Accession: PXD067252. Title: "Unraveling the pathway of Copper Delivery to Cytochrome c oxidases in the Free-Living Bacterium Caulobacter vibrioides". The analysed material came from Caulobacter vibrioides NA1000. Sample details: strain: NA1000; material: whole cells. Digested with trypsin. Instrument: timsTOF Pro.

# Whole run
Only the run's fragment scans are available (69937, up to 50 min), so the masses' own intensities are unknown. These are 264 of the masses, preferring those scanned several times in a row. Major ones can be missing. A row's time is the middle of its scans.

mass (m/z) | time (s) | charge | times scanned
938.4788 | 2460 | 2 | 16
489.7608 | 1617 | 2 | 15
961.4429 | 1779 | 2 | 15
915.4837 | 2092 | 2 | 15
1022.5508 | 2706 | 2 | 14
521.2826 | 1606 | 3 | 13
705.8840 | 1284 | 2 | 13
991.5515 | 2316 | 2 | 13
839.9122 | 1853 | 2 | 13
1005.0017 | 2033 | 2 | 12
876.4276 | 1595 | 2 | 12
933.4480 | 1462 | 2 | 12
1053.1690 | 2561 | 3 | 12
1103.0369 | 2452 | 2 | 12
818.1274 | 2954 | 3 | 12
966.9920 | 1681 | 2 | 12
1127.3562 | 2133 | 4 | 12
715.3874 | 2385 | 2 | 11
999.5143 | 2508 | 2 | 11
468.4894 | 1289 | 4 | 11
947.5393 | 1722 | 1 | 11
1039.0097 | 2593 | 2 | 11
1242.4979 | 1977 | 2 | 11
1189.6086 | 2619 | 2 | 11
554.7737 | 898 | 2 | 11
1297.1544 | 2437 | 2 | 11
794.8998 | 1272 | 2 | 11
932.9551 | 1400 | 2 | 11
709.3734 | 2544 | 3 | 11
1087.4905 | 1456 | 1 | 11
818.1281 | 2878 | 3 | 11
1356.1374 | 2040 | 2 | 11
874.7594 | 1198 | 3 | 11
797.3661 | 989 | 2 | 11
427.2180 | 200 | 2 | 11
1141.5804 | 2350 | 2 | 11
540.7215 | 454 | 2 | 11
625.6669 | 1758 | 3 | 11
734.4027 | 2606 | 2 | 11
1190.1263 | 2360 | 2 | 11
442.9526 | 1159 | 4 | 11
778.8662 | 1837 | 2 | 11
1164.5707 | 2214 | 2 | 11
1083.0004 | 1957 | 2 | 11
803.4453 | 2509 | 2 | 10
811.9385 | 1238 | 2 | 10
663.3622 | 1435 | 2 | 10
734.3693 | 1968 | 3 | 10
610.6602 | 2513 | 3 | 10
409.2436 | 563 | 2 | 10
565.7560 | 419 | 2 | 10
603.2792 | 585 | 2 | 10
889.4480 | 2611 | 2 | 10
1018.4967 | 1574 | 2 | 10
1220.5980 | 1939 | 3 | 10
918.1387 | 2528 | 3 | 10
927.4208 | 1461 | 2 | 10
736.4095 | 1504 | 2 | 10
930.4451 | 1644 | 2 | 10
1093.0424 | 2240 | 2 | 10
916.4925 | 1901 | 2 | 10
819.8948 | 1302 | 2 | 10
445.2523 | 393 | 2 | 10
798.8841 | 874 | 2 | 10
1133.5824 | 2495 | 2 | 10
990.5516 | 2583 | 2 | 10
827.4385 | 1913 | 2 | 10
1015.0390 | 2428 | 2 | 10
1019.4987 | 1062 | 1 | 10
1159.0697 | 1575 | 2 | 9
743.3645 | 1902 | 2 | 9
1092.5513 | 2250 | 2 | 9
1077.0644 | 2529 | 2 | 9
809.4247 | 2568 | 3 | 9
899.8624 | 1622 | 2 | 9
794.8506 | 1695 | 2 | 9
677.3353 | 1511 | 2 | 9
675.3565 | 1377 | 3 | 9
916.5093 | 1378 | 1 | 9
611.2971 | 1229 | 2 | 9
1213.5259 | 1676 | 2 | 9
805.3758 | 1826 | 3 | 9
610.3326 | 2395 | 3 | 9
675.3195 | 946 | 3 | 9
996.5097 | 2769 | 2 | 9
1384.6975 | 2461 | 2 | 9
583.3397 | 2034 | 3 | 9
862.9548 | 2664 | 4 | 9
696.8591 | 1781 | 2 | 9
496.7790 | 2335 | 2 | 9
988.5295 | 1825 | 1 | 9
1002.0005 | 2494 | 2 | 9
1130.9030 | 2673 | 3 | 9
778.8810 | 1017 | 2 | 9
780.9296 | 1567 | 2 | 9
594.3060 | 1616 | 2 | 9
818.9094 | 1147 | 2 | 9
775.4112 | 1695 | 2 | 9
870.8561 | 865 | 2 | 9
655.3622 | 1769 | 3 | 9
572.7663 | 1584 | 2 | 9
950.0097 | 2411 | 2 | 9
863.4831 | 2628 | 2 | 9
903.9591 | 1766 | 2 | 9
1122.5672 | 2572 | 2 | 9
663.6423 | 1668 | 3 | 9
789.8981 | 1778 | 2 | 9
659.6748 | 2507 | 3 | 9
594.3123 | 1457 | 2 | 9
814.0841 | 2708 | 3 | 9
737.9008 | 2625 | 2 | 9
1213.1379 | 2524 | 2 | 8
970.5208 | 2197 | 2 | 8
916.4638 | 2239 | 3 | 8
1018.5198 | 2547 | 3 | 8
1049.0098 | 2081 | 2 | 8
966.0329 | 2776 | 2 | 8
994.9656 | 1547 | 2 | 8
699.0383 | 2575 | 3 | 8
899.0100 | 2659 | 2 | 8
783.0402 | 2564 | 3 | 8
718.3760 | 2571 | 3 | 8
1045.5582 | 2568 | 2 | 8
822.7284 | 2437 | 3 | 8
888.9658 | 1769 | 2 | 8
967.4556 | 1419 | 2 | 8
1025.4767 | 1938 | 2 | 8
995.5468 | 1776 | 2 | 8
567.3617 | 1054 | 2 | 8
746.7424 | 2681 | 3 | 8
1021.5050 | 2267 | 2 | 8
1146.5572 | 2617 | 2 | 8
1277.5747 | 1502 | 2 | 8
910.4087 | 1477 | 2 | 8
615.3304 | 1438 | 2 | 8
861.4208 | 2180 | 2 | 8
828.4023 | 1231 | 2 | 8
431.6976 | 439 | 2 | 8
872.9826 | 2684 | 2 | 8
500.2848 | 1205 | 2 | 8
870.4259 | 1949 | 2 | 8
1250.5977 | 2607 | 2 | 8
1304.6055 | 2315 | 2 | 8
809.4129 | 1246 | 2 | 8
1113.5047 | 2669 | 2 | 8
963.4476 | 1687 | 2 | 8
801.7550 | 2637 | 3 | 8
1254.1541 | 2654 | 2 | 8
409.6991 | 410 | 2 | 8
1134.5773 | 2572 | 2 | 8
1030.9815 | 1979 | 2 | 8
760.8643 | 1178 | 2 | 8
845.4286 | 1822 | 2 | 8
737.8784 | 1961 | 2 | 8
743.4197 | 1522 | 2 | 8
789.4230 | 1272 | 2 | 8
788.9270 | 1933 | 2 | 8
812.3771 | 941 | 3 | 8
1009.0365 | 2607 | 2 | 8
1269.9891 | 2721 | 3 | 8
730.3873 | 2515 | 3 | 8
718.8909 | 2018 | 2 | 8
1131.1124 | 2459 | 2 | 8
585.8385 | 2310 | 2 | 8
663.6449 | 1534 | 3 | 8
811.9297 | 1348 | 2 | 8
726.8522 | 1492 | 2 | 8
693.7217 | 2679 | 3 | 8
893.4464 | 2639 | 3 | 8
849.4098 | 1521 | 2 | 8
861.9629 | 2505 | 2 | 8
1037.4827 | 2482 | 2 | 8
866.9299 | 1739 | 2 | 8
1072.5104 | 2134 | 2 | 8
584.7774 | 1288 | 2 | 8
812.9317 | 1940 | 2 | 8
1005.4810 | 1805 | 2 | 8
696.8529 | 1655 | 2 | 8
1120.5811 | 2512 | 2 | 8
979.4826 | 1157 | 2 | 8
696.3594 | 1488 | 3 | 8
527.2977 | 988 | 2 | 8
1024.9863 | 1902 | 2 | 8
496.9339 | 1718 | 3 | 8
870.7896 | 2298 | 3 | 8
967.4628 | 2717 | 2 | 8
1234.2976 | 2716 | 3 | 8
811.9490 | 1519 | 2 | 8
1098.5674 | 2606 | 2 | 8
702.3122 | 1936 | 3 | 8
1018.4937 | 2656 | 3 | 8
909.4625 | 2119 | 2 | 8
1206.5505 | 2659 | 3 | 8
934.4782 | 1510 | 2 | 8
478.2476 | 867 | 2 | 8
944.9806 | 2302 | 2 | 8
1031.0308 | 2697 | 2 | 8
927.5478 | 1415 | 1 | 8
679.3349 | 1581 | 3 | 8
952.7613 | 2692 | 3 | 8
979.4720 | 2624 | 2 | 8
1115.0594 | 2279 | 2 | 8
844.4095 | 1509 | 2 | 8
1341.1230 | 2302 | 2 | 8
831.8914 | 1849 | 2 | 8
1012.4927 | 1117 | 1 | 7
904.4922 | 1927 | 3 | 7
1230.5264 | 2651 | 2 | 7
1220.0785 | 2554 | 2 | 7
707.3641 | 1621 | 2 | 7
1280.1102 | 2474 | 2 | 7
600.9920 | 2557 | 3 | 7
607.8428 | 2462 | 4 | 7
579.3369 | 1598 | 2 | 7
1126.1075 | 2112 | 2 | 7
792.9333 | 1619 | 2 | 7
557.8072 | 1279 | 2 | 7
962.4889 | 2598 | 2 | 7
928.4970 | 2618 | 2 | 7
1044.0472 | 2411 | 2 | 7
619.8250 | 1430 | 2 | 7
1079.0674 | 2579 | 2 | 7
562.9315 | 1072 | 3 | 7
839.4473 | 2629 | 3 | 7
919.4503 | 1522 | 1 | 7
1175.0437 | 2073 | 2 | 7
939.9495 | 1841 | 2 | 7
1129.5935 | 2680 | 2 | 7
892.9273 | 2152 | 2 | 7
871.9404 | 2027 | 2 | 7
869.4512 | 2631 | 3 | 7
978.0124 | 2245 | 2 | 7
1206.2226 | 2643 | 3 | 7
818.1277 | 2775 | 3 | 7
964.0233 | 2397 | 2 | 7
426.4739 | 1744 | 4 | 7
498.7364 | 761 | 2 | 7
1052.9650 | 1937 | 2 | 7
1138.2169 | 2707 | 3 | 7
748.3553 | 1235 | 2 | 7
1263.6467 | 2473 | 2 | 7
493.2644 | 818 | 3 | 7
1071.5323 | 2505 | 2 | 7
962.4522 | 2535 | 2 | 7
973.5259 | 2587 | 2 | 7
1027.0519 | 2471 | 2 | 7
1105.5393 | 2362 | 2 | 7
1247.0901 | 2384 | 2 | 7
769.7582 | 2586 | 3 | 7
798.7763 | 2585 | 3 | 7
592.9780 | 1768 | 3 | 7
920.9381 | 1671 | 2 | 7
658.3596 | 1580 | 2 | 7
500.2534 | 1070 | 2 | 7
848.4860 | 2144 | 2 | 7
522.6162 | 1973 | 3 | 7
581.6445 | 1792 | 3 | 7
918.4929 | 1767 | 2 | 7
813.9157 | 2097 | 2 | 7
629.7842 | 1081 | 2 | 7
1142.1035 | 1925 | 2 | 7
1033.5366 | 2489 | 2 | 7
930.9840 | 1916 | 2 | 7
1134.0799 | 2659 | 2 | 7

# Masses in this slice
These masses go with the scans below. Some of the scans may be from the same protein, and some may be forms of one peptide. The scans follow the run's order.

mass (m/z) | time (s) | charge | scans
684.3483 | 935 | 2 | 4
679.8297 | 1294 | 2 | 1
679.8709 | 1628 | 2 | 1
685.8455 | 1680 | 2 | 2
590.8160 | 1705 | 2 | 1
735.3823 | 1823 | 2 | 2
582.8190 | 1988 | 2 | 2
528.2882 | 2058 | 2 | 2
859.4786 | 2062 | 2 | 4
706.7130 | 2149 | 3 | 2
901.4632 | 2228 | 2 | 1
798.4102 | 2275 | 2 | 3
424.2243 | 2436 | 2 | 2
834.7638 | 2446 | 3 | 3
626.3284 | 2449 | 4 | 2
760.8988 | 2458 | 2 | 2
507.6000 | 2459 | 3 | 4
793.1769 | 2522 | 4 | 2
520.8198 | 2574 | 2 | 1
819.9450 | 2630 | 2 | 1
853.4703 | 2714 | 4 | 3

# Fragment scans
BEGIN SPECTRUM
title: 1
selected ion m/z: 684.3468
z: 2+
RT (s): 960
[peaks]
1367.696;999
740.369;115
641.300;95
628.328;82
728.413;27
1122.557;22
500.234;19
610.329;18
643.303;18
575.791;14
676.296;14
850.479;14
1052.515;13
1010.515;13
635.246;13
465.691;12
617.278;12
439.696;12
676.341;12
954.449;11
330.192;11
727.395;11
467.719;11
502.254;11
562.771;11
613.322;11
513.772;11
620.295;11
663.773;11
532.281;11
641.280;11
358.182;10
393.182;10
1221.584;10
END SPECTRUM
Interpretation: GSGRPADVPPSEAK [90%]
Fragment assignments: b4 358.182 | b11-H2O++ 502.254 | y6 628.328 | b7 641.300 | y7 727.395 | b8 740.369 | y10 1010.515 | b13 1221.584 | precursor 1367.696

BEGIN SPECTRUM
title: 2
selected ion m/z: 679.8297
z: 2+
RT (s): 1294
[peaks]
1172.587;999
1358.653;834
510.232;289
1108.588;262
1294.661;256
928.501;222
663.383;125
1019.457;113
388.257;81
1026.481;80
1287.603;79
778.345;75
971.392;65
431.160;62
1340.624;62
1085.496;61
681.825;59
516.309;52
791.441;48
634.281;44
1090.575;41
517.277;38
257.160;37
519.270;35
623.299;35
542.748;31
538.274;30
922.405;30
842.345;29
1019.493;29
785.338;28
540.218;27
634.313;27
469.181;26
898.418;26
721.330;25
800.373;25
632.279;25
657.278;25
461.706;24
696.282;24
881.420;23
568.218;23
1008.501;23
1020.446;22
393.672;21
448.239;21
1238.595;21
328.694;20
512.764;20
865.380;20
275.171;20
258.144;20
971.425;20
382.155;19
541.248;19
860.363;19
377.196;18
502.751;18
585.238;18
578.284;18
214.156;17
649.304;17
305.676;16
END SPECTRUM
Interpretation: ADPM(ox)HQFQIQK [99%]
Fragment assignments: y2-H2O 257.160 | y2-NH3 258.144 | y2 275.171 | int. PM(ox)H 382.155 | y3 388.257 | b4 431.160 | y4 516.309 | int. QFQI 517.277 | y8++ 538.274 | int. HQFQ 541.248 | b9++ 542.748 | b5 568.218 | y9-NH3++ 578.284 | b6-CH4SO 632.279 | int. PM(ox)HQF 657.278 | y5 663.383 | b6 696.282 | int. PM(ox)HQFQ 785.338 | y6 791.441 | y7 928.501 | b8 971.392 | y9-CH4SO 1108.588 | y9 1172.587 | y10 1287.603 | precursor 1358.653

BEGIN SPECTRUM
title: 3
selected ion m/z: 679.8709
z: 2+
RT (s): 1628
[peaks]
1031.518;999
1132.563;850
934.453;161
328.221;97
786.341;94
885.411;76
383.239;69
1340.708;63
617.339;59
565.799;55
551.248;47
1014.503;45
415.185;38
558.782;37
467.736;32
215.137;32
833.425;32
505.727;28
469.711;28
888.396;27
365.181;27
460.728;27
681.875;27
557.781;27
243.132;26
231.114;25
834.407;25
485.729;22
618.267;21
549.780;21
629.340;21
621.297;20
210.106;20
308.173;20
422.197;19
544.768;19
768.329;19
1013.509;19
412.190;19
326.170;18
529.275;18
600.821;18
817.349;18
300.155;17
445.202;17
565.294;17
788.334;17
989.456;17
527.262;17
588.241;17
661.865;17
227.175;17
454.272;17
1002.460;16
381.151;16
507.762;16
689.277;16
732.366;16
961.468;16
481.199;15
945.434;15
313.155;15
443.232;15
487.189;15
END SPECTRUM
Interpretation: LITPTTDYAHVK [99%]
Fragment assignments: int. IT 215.137 | b2 227.175 | int. TPT 300.155 | int. AHV 308.173 | b3 328.221 | y3 383.239 | y4 454.272 | y8++ 467.736 | int. DYAH 487.189 | y10-H2O++ 557.781 | y5 617.339 | y6 732.366 | y7 833.425 | y8 934.453 | y9-H2O 1013.509 | y9-NH3 1014.503 | y9 1031.518 | y10 1132.563

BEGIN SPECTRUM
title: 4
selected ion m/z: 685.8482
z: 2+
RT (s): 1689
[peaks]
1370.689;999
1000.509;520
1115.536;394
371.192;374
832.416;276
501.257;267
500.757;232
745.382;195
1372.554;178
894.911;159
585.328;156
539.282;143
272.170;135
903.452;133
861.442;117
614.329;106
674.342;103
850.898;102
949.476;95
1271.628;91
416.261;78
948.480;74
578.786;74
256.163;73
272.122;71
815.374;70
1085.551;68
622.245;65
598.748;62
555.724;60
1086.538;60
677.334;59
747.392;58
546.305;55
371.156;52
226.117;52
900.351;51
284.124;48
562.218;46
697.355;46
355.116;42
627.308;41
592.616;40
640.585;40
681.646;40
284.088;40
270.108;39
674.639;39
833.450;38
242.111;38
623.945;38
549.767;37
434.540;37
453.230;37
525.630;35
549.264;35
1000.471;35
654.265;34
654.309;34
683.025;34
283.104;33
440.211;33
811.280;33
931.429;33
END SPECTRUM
Interpretation: VGVDPASAEEGAIR [99%]
Fragment assignments: b3 256.163 | int. GVD 272.122 | int. DPA 284.124 | int. DPAS 371.156 | b4 371.192 | y4 416.261 | y10++ 500.757 | y10++ M+1 501.257 | b6 539.282 | y11-H2O++ 549.264 | y11-H2O++ M+1 549.767 | y13-H2O++ 627.308 | y6 674.342 | precursor-NH3++ 677.334 | b8 697.355 | y7 745.382 | y8 832.416 | y9 903.452 | y10 1000.509 | y11 1115.536 | y13 1271.628 | precursor 1370.689

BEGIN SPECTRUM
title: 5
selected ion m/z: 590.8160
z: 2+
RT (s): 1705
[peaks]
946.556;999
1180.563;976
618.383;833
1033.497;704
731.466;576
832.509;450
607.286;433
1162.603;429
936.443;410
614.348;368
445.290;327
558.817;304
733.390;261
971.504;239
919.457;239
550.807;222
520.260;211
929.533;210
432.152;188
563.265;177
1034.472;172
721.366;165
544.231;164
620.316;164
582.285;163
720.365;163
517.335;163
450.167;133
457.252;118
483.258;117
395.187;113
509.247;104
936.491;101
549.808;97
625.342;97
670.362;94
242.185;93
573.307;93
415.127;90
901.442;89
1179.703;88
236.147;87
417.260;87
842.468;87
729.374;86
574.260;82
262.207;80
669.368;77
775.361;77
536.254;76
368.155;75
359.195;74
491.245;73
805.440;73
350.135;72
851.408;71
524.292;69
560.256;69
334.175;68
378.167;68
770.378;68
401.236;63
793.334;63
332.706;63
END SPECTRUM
Interpretation: SM(ox)NTLTASVIK [99%]
Fragment assignments: y2-H2O 242.185 | int. TASV 359.195 | b4-H2O 432.152 | b4 450.167 | y5 517.335 | precursor-CH4SO++ 558.817 | y6 618.383 | y7 731.466 | y8 832.509 | y9-NH3 929.533 | y9 946.556
Likely also present: FPSELSGGMQK, 2+, precursor 590.79. Ions: y6 607.286 | b8 775.361 | y9 936.443 | y10 1033.497

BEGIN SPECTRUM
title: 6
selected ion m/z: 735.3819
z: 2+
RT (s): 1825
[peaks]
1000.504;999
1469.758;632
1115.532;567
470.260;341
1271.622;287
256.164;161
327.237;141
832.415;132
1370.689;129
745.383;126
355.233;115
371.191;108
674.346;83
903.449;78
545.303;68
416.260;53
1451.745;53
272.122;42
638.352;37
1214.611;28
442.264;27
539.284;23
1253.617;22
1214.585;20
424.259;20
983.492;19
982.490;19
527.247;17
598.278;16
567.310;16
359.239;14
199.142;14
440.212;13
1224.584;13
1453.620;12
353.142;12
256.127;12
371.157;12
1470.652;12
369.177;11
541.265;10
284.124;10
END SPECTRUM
Relative to scan 4, the neutral mass is about 99.07 Da heavier. Shared peaks include that scan's y4, y6, y7, y8, y9, y10, y11 and y13. Moved by the same mass: that scan's b3 to 355.233 (b4 here), b4 to 470.260 (b5 here), b6 to 638.352 (b7 here).
Interpretation: VVGVDPASAEEGAIR [99%]
Fragment assignments: b2 199.142 | int. PAS 256.127 | b3 256.164 | int. GVD 272.122 | int. DPA 284.124 | a4 327.237 | b4 355.233 | y3 359.239 | int. GVDP 369.177 | int. DPAS 371.157 | int. VGVD 371.191 | y4 416.260 | a5 442.264 | b5 470.260 | y5 545.303 | b6 567.310 | b7 638.352 | y6 674.346 | y7 745.383 | y8 832.415 | y9 903.449 | y10-H2O 982.490 | y10-H2O M+1 983.492 | y10 1000.504 | y11 1115.532 | y13-H2O 1253.617 | y13 1271.622 | y14 1370.689 | precursor 1469.758

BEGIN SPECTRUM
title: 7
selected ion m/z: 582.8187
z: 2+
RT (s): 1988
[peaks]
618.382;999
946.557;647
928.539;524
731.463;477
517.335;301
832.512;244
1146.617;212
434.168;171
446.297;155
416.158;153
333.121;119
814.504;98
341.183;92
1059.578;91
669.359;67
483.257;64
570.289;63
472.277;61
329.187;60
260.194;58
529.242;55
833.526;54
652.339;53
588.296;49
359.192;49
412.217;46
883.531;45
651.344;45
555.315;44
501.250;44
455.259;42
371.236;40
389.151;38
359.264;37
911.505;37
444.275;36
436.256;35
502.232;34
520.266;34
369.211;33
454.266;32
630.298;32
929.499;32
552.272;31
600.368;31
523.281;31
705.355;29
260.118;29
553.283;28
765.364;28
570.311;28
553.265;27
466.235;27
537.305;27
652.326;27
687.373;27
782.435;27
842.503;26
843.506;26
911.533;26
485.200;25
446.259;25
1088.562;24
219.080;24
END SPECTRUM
Compared with scan 5, the neutral mass is about 15.99 Da lighter. Shared peaks include scan 5's y5, y6, y7, y8 and y9. Moved by the same mass: scan 5's b4 to 434.168.
Interpretation: SMNTLTASVIK [99%]
Fragment assignments: b2 219.080 | y2 260.194 | b3 333.121 | int. TASV 359.192 | y3 359.264 | b4-H2O 416.158 | b4 434.168 | y4 446.297 | y5 517.335 | b5-H2O 529.242 | y6-H2O 600.368 | y6 618.382 | b6-H2O 630.298 | y7 731.463 | y8-H2O 814.504 | y8 832.512 | y9-H2O 928.539 | y9 946.557 | y10-H2O 1059.578

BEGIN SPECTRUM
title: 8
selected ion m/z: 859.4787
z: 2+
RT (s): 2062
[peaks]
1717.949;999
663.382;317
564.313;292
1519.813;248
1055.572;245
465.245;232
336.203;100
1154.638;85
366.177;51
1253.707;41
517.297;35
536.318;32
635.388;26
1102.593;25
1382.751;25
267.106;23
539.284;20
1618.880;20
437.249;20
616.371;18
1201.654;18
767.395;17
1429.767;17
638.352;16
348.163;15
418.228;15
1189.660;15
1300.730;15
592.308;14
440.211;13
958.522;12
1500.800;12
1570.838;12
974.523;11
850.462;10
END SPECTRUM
Interpretation: VVHEVVPVDQVVEAAK [99%]
Fragment assignments: int. HE 267.106 | b3 336.203 | int. VHE-H2O 348.163 | int. VHE 366.177 | y4 418.228 | a4 437.249 | int. PVDQ 440.211 | b4 465.245 | y5 517.297 | a5 536.318 | int. PVDQV 539.284 | b5 564.313 | y6 616.371 | a6 635.388 | int. PVDQVV 638.352 | b6 663.382 | y9 958.522 | b9 974.523 | y10 1055.572 | b10 1102.593 | y11 1154.638 | b11 1201.654 | y12 1253.707 | b12 1300.730 | y13 1382.751 | b13 1429.767 | b14 1500.800 | y14 1519.813 | y15 1618.880 | precursor 1717.949

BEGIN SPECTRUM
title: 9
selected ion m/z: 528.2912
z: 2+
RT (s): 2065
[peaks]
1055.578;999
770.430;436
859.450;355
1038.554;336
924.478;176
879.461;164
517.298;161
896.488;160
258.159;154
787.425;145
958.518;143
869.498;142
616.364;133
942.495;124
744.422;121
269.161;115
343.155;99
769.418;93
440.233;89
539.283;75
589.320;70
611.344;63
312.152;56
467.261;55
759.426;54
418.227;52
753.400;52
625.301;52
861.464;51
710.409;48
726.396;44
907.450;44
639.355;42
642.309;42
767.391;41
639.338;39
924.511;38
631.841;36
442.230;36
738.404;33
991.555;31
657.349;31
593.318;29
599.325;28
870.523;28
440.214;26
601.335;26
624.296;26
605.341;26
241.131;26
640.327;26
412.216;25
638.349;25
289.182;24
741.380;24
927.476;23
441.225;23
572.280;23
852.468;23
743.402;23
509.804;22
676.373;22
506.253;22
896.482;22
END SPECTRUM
Relative to scan 8, the neutral mass is about 662.38 Da lighter. Recurring here: that scan's y4, y5, y6 and y9. Shifted by that mass: scan 8's b9 to 312.152 (b3 here), b10 to 440.214 (b4 here), b11 to 539.283 (b5 here), b12 to 638.349 (b6 here), b13 to 767.391 (b7 here).
Interpretation: PVDQVVEAAK [99%]
Fragment assignments: y3 289.182 | b3 312.152 | a4 412.216 | y4 418.227 | b4 440.214 | int. VDQV 442.230 | y5 517.298 | b5 539.283 | y6 616.364 | b6 638.349 | y7 744.422 | b7 767.391 | y8 859.450 | y9 958.518

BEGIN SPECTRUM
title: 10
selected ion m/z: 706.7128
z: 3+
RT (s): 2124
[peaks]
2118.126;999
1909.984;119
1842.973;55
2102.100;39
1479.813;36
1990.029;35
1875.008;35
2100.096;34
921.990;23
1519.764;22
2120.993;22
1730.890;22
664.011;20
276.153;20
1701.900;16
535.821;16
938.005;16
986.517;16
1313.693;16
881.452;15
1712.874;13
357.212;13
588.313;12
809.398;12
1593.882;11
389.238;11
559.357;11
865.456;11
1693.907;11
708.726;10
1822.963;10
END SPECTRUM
Interpretation: KDLGDKFEDRPFAPIIEK [90%]
Fragment assignments: y2 276.153 | b3 357.212 | y3 389.238 | y9++ 535.821 | y17+++ 664.011 | b15++ 865.456 | y15++ 881.452 | b16++ 921.990 | y16++ 938.005 | b17++ 986.517 | b13 1519.764 | b15-NH3 1712.874 | b16 1842.973 | y16 1875.008 | y17 1990.029 | precursor 2118.126

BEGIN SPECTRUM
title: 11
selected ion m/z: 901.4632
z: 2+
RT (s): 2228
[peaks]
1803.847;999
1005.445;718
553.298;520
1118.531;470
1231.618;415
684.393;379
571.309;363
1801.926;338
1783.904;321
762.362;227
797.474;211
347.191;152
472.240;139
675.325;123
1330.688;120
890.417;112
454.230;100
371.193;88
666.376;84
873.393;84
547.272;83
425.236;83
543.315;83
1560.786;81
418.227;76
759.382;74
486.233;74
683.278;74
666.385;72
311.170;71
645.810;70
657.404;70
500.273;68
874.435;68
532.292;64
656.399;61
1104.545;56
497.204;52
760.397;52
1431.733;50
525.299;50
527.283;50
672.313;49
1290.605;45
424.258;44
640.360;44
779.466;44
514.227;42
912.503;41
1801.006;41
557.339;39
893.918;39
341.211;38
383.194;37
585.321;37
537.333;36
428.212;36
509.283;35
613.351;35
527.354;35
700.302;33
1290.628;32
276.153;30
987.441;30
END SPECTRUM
Interpretation: AGIETVLIDQSQEAAEK [99%]
Fragment assignments: y2 276.153 | y3 347.191 | b4 371.193 | y4 418.227 | b5-H2O 454.230 | b5 472.240 | a6 543.315 | y5 547.272 | b6-H2O 553.298 | b6 571.309 | a7 656.399 | b7-H2O 666.385 | y6 675.325 | b7 684.393 | y7 762.362 | b8-H2O 779.466 | b8 797.474 | y8-NH3 873.393 | y8 890.417 | b9 912.503 | y9-H2O 987.441 | y9 1005.445 | y10 1118.531 | y11 1231.618 | y12 1330.688 | y13 1431.733 | y14 1560.786 | precursor 1801.926

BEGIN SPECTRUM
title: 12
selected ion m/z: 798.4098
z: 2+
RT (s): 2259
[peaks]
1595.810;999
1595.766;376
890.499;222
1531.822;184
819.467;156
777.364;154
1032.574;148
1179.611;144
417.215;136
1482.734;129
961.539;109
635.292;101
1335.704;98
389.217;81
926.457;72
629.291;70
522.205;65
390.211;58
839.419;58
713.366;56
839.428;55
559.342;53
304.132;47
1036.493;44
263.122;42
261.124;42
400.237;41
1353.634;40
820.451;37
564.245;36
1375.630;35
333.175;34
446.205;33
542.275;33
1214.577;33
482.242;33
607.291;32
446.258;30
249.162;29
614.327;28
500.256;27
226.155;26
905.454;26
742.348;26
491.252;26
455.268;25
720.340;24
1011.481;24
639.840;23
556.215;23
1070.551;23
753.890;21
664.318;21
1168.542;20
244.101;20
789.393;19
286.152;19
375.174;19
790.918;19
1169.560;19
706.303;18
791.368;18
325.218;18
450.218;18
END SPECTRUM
Interpretation: LM(ox)GVM(ox)AAAPYLLEGK [99%]
Fragment assignments: b2 261.124 | int. M(ox)GV 304.132 | y3 333.175 | b4 417.215 | y4 446.258 | b5-CH4SO 500.256 | y5 559.342 | b5 564.245 | a6 607.291 | b6 635.292 | y12++ 639.840 | b8-CH4SO 713.366 | b8 777.364 | precursor-H2O++ 789.393 | y7 819.467 | y8 890.499 | y9 961.539 | y10 1032.574 | y11 1179.611 | y13 1335.704 | y14 1482.734 | precursor 1595.810

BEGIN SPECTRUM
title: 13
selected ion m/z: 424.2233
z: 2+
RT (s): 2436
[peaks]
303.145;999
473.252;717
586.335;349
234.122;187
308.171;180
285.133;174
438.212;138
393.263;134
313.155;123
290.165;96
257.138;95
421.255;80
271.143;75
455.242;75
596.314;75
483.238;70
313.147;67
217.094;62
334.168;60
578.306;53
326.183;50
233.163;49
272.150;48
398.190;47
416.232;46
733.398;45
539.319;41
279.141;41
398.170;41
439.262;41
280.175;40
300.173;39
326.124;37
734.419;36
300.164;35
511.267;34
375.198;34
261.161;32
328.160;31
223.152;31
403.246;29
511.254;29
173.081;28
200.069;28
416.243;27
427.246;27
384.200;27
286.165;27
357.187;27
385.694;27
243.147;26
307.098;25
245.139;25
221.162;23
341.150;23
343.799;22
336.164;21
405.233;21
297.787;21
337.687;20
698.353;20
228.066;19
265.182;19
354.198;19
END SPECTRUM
Interpretation: NFIGIHF [90%]
Fragment assignments: int. FI-CO 233.163 | a2 234.122 | int. FI 261.161 | y2-H2O 285.133 | y2 303.145 | int. GIH 308.171 | b3-H2O 357.187 | b3 375.198 | y3 416.232 | int. IGIH 421.255 | y4-H2O 455.242 | y4 473.252 | y5 586.335 | y6 733.398

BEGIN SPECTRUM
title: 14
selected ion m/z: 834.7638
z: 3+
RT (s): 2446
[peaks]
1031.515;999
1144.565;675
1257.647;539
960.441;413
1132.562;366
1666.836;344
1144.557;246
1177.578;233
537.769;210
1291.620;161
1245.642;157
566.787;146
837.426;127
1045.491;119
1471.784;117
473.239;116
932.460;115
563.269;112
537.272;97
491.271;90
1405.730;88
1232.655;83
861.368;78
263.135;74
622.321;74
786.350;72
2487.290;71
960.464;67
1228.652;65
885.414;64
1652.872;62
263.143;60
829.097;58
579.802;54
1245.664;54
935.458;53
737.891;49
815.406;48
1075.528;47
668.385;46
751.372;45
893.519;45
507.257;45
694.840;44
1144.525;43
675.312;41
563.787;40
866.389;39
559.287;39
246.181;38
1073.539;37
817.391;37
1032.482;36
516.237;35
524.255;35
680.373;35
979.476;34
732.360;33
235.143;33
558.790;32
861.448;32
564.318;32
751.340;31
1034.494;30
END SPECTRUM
Against scan 3, this peptide measures about 1143.54 Da heavier. Recurring here: that scan's y6, y9 and y10. Moved by the same mass: that scan's b3 to 1471.784 (b14 here).
Interpretation: MTQDKADAVLALITPTTDYAHVK [90%]
Fragment assignments: y2 246.181 | int. TQDK 473.239 | y9-H2O++ 507.257 | b10++ 537.272 | b11-H2O++ 563.787 | y10++ 566.787 | b6 675.312 | y6 732.360 | y7-H2O 815.406 | precursor-NH3+++ 829.097 | b8 861.368 | b9 960.441 | y9 1031.515 | b10 1073.539 | y10 1132.562 | b11 1144.565 | y11 1245.642 | b12 1257.647 | b14 1471.784 | b16-NH3 1652.872

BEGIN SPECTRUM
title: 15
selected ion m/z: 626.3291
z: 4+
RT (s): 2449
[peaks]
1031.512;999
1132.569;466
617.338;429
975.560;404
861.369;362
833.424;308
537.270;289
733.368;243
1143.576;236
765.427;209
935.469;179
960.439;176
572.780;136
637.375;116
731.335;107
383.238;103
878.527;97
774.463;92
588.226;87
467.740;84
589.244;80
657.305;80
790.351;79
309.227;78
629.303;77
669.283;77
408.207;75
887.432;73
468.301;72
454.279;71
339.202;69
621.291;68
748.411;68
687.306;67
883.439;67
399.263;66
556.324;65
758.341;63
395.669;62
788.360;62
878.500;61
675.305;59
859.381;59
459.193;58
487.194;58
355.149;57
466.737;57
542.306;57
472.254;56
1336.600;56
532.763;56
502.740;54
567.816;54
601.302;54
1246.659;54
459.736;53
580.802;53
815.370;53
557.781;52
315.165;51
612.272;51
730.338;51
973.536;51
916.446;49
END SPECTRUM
The same neutral mass as scan 14, in a different charge state and at about the same time. Recurring here: scan 14's b6, b8, b9, b10++, y9 and y10.
Interpretation: MTQDKADAVLALITPTTDYAHVK [99%]
Fragment assignments: int. DKA 315.165 | y3 383.238 | b7++ 395.669 | y7-H2O++ 408.207 | y4 454.279 | y8++ 467.740 | int. DYAH 487.194 | b10++ 537.270 | y10-H2O++ 557.781 | b11++ 572.780 | y5 617.338 | b6-H2O 657.305 | b6 675.305 | b7 790.351 | y7 833.424 | b8 861.369 | y8-H2O 916.446 | b9 960.439 | y9 1031.512 | y10 1132.569

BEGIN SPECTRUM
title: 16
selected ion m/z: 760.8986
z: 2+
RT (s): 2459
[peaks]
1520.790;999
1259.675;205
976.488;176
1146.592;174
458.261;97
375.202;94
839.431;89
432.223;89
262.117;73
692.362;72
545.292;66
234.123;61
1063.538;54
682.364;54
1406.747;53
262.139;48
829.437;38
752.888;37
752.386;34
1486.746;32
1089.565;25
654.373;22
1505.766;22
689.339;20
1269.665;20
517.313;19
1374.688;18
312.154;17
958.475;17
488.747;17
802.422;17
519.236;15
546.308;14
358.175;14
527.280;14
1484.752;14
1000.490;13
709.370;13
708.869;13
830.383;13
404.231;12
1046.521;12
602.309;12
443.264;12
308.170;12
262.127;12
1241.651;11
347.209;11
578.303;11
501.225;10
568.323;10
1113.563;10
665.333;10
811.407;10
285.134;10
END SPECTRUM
Relative to scan 13, this peptide measures about 673.35 Da heavier. Recurring here: scan 13's b3. Moved by the same mass: that scan's y3 to 1089.565 (y9 here), y4 to 1146.592 (y10 here), y6 to 1406.747 (y12 here).
Interpretation: NFIGIHFFSPVDK [99%]
Fragment assignments: a2 234.123 | b2 262.117 | y2 262.139 | int. HF 285.134 | int. GIH 308.170 | int. PVD 312.154 | a3 347.209 | b3-NH3 358.175 | b3 375.202 | a4 404.231 | b4 432.223 | y4 458.261 | b8++ 488.747 | int. HFFS 519.236 | y5-H2O 527.280 | y5 545.292 | a6 654.373 | b6-NH3 665.333 | b6 682.364 | y6 692.362 | precursor-NH3++ 752.386 | precursor-NH3++ M+1 752.888 | b7 829.437 | y7 839.431 | b8-H2O 958.475 | b8 976.488 | b9-NH3 1046.521 | b9 1063.538 | y9 1089.565 | y10 1146.592 | b11-H2O 1241.651 | b11 1259.675 | b12 1374.688 | y12 1406.747 | precursor 1520.790

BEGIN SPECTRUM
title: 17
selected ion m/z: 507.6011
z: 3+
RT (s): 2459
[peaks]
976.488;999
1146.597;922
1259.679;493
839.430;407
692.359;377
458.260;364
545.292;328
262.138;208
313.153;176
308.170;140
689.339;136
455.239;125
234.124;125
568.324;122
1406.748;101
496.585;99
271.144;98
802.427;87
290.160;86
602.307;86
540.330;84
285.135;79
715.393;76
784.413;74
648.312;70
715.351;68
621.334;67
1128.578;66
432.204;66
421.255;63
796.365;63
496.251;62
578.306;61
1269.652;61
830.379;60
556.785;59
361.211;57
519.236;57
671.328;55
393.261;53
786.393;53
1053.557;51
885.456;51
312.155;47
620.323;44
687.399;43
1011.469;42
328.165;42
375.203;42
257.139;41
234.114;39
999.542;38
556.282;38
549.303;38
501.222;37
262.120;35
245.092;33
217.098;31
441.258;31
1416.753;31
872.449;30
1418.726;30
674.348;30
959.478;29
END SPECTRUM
The same neutral mass as scan 16, at another charge and at about the same time. Shared peaks include that scan's b11, y2, y4, y5, y6, y7, y10 and y12.
Interpretation: NFIGIHFFSPVDK [99%]
Fragment assignments: a2 234.124 | b2-NH3 245.092 | int. HF-CO 257.139 | b2 262.120 | y2 262.138 | int. HF 285.135 | int. GIH 308.170 | int. PVD 312.155 | y3 361.211 | b3 375.203 | int. IGIH 421.255 | int. HFF 432.204 | int. GIHF 455.239 | y4 458.260 | int. HFFS 519.236 | y5 545.292 | b11-H2O++ 621.334 | y6-H2O 674.348 | y6 692.359 | y7 839.430 | b8-NH3 959.478 | b8 976.488 | y10-H2O 1128.578 | y10 1146.597 | b11 1259.679 | y12 1406.748

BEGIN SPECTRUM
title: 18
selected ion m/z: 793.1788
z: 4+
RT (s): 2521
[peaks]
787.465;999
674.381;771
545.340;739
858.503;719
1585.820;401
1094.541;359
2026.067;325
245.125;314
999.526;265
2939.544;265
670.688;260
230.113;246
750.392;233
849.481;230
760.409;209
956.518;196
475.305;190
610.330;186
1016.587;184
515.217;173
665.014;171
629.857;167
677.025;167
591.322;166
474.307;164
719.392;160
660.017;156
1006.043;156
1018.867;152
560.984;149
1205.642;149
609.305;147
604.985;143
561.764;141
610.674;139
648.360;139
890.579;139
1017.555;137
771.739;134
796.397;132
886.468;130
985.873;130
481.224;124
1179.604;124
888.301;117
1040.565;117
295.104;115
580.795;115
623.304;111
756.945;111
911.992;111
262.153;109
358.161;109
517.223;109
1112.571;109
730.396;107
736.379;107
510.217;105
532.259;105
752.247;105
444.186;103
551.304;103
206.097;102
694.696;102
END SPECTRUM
Interpretation: VDPAPDEILLKPHASGLSANQSAALEALVSR [90%]
Fragment assignments: int. SAA 230.113 | y2-NH3 245.125 | y2 262.153 | int. DEI 358.161 | y4 474.307 | y5 545.340 | int. PAPDEI 623.304 | y6 674.381 | y7 787.465 | y8 858.503 | b18-H2O++ 911.992 | b19++ 956.518 | y29+++ 985.873 | y10 1016.587 | b22-NH3++ 1112.571 | b20 2026.067

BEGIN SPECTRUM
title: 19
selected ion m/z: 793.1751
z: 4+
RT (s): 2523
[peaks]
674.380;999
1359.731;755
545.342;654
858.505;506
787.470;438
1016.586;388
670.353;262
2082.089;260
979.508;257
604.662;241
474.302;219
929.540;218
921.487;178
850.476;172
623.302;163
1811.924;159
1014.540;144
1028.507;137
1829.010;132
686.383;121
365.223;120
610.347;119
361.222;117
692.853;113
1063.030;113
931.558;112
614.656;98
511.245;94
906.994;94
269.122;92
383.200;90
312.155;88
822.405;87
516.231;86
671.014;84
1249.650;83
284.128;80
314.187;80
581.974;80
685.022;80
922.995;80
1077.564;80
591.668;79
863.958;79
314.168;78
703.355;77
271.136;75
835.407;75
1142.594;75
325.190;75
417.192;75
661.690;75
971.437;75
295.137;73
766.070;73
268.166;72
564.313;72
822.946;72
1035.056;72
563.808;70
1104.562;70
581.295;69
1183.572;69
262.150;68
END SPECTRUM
Same precursor as scan 18 and at about the same time. The peaks in common include that scan's y2, y4, y5, y6, y7, y8 and y10.
Interpretation: VDPAPDEILLKPHASGLSANQSAALEALVSR [90%]
Fragment assignments: y2 262.150 | b3 312.155 | y3 361.222 | y4 474.302 | y5 545.342 | y11-H2O++ 563.808 | y11-NH3++ 564.313 | int. PAPDEI 623.302 | y6 674.380 | y7 787.470 | y8 858.505 | y18-H2O++ 863.958 | y9 929.540 | y10 1016.586 | b21++ 1077.564

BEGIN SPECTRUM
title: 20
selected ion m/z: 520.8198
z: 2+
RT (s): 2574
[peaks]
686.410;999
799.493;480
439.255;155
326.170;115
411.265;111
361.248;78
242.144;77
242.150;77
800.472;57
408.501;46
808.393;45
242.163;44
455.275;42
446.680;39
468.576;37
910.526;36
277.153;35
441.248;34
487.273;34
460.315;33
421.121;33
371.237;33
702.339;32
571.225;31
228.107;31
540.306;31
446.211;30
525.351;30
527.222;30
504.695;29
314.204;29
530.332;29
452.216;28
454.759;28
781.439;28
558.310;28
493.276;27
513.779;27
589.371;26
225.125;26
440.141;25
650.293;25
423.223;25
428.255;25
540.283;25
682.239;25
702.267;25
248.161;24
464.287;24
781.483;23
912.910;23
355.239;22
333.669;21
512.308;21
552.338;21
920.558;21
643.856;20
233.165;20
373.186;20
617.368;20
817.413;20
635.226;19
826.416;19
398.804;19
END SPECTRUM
Interpretation: LAGLGAGARVR [50%]
Fragment assignments: b3 242.150 | b4 355.239 | precursor-NH3++ 512.308 | b7 540.306 | y7 686.410 | y8 799.493 | y10-NH3 910.526

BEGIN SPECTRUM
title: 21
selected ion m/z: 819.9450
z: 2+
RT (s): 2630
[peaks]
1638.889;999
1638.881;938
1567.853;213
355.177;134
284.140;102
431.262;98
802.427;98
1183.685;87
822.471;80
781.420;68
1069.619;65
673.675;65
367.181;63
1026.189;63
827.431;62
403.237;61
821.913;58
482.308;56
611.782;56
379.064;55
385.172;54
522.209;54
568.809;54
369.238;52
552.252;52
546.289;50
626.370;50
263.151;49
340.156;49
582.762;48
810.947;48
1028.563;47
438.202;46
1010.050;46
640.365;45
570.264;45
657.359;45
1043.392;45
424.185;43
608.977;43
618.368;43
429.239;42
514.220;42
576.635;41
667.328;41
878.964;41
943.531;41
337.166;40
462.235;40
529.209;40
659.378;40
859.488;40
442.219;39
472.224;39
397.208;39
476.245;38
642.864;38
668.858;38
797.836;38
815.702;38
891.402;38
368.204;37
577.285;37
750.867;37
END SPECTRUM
Interpretation: APWTGGPISLIDGVGAK [99%]
Fragment assignments: b3-H2O 337.166 | b3 355.177 | y5 431.262 | y6 546.289 | b6-H2O 552.252 | b6 570.264 | y14++ 642.864 | y7 659.378 | b7 667.328 | precursor-H2O++ 810.947 | y9 859.488 | y11 1069.619 | y13 1183.685 | y16 1567.853 | precursor 1638.889

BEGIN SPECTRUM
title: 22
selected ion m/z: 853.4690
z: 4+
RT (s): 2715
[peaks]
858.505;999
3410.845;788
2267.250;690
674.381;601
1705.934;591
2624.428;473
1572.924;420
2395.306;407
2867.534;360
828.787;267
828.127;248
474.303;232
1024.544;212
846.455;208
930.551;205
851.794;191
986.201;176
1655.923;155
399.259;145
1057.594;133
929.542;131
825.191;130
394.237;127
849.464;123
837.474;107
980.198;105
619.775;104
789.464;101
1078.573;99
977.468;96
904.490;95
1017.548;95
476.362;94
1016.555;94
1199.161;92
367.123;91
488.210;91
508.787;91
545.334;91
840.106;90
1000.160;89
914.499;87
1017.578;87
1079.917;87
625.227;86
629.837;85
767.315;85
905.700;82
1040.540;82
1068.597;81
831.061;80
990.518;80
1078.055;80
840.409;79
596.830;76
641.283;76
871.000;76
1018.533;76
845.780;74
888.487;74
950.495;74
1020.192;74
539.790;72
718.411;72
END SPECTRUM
Compared with scan 18, the neutral mass is about 241.16 Da heavier. The peaks in common include scan 18's y4, y5, y6 and y8. Shifted by that mass: that scan's b20 to 2267.250 (b22 here).
Interpretation: IKVDPAPDEILLKPHASGLSANQSAALEALVSR [90%]
Fragment assignments: y7++ 394.237 | y4 474.303 | y10++ 508.787 | b10++ 539.790 | y5 545.334 | y12++ 629.837 | y6 674.381 | b21+++ 718.411 | b24+++ 828.127 | b25+++ 851.794 | y8 858.505 | b17-NH3++ 904.490 | y9 929.542 | y10 1016.555 | b30+++ 1017.548 | b21-NH3++ 1068.597 | b10 1078.573 | precursor++ 1705.934 | b22 2267.250 | b23 2395.306 | b26 2624.428 | precursor 3410.845

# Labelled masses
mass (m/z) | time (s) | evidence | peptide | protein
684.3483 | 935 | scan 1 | GSGRPADVPPSEAK | Multifunctional fatty acid oxidation complex subunit alpha FadJ (A0A0H3C4F3)
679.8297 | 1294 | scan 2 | ADPM(ox)HQFQIQK | atpB
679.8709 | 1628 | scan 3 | LITPTTDYAHVK | Multifunctional fatty acid oxidation complex subunit alpha FadJ (A0A0H3C4F3)
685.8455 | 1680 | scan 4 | VGVDPASAEEGAIR | cpaD
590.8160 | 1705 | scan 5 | SM(ox)NTLTASVIK | Multifunctional fatty acid oxidation complex subunit alpha FadJ (A0A0H3C4F3)
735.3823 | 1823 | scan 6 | VVGVDPASAEEGAIR | cpaD
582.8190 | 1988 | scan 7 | SMNTLTASVIK | Multifunctional fatty acid oxidation complex subunit alpha FadJ (A0A0H3C4F3)
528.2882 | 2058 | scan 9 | PVDQVVEAAK | Multifunctional fatty acid oxidation complex subunit alpha FadJ (A0A0H3C4F3)
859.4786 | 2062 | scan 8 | VVHEVVPVDQVVEAAK | Multifunctional fatty acid oxidation complex subunit alpha FadJ (A0A0H3C4F3)
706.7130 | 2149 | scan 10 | KDLGDKFEDRPFAPIIEK | Multifunctional fatty acid oxidation complex subunit alpha FadJ (A0A0H3C4F3)
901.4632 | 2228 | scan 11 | AGIETVLIDQSQEAAEK | Multifunctional fatty acid oxidation complex subunit alpha FadJ (A0A0H3C4F3)
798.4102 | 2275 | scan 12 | LM(ox)GVM(ox)AAAPYLLEGK | Multifunctional fatty acid oxidation complex subunit alpha FadJ (A0A0H3C4F3)
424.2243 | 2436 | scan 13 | NFIGIHF | Multifunctional fatty acid oxidation complex subunit alpha FadJ (A0A0H3C4F3)
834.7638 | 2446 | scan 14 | MTQDKADAVLALITPTTDYAHVK | Multifunctional fatty acid oxidation complex subunit alpha FadJ (A0A0H3C4F3)
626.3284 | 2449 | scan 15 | MTQDKADAVLALITPTTDYAHVK | Multifunctional fatty acid oxidation complex subunit alpha FadJ (A0A0H3C4F3)
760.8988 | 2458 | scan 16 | NFIGIHFFSPVDK | Multifunctional fatty acid oxidation complex subunit alpha FadJ (A0A0H3C4F3)
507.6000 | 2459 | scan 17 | NFIGIHFFSPVDK | Multifunctional fatty acid oxidation complex subunit alpha FadJ (A0A0H3C4F3)
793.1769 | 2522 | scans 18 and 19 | VDPAPDEILLKPHASGLSANQSAALEALVSR | cpaD
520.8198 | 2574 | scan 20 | LAGLGAGARVR (only a guess) | cpaD, if the peptide is right
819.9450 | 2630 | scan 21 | APWTGGPISLIDGVGAK | Multifunctional fatty acid oxidation complex subunit alpha FadJ (A0A0H3C4F3)
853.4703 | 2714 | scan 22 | IKVDPAPDEILLKPHASGLSANQSAALEALVSR | cpaD

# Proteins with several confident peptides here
- Scans 1, 3, 5, 7, 8, 9, 10, 11, 12, 13, 14, 15, 16, 17 and 21: 12 peptides of Multifunctional fatty acid oxidation complex subunit alpha FadJ (CCNA_00074, A0A0H3C4F3). These scans cover residues 24-34, 166-180, 192-207, 311-324, 345-361, 379-401, 455-467, 567-584 and 672-688 of its 733 residues.
- Scans 4, 6, 18, 19 and 22: 4 peptides of Pilus assembly protein CpaD (cpaD, A0A0H3CB87). These scans cover residues 46-78 and 117-131 of its 225 residues. Scan 20 may belong here too.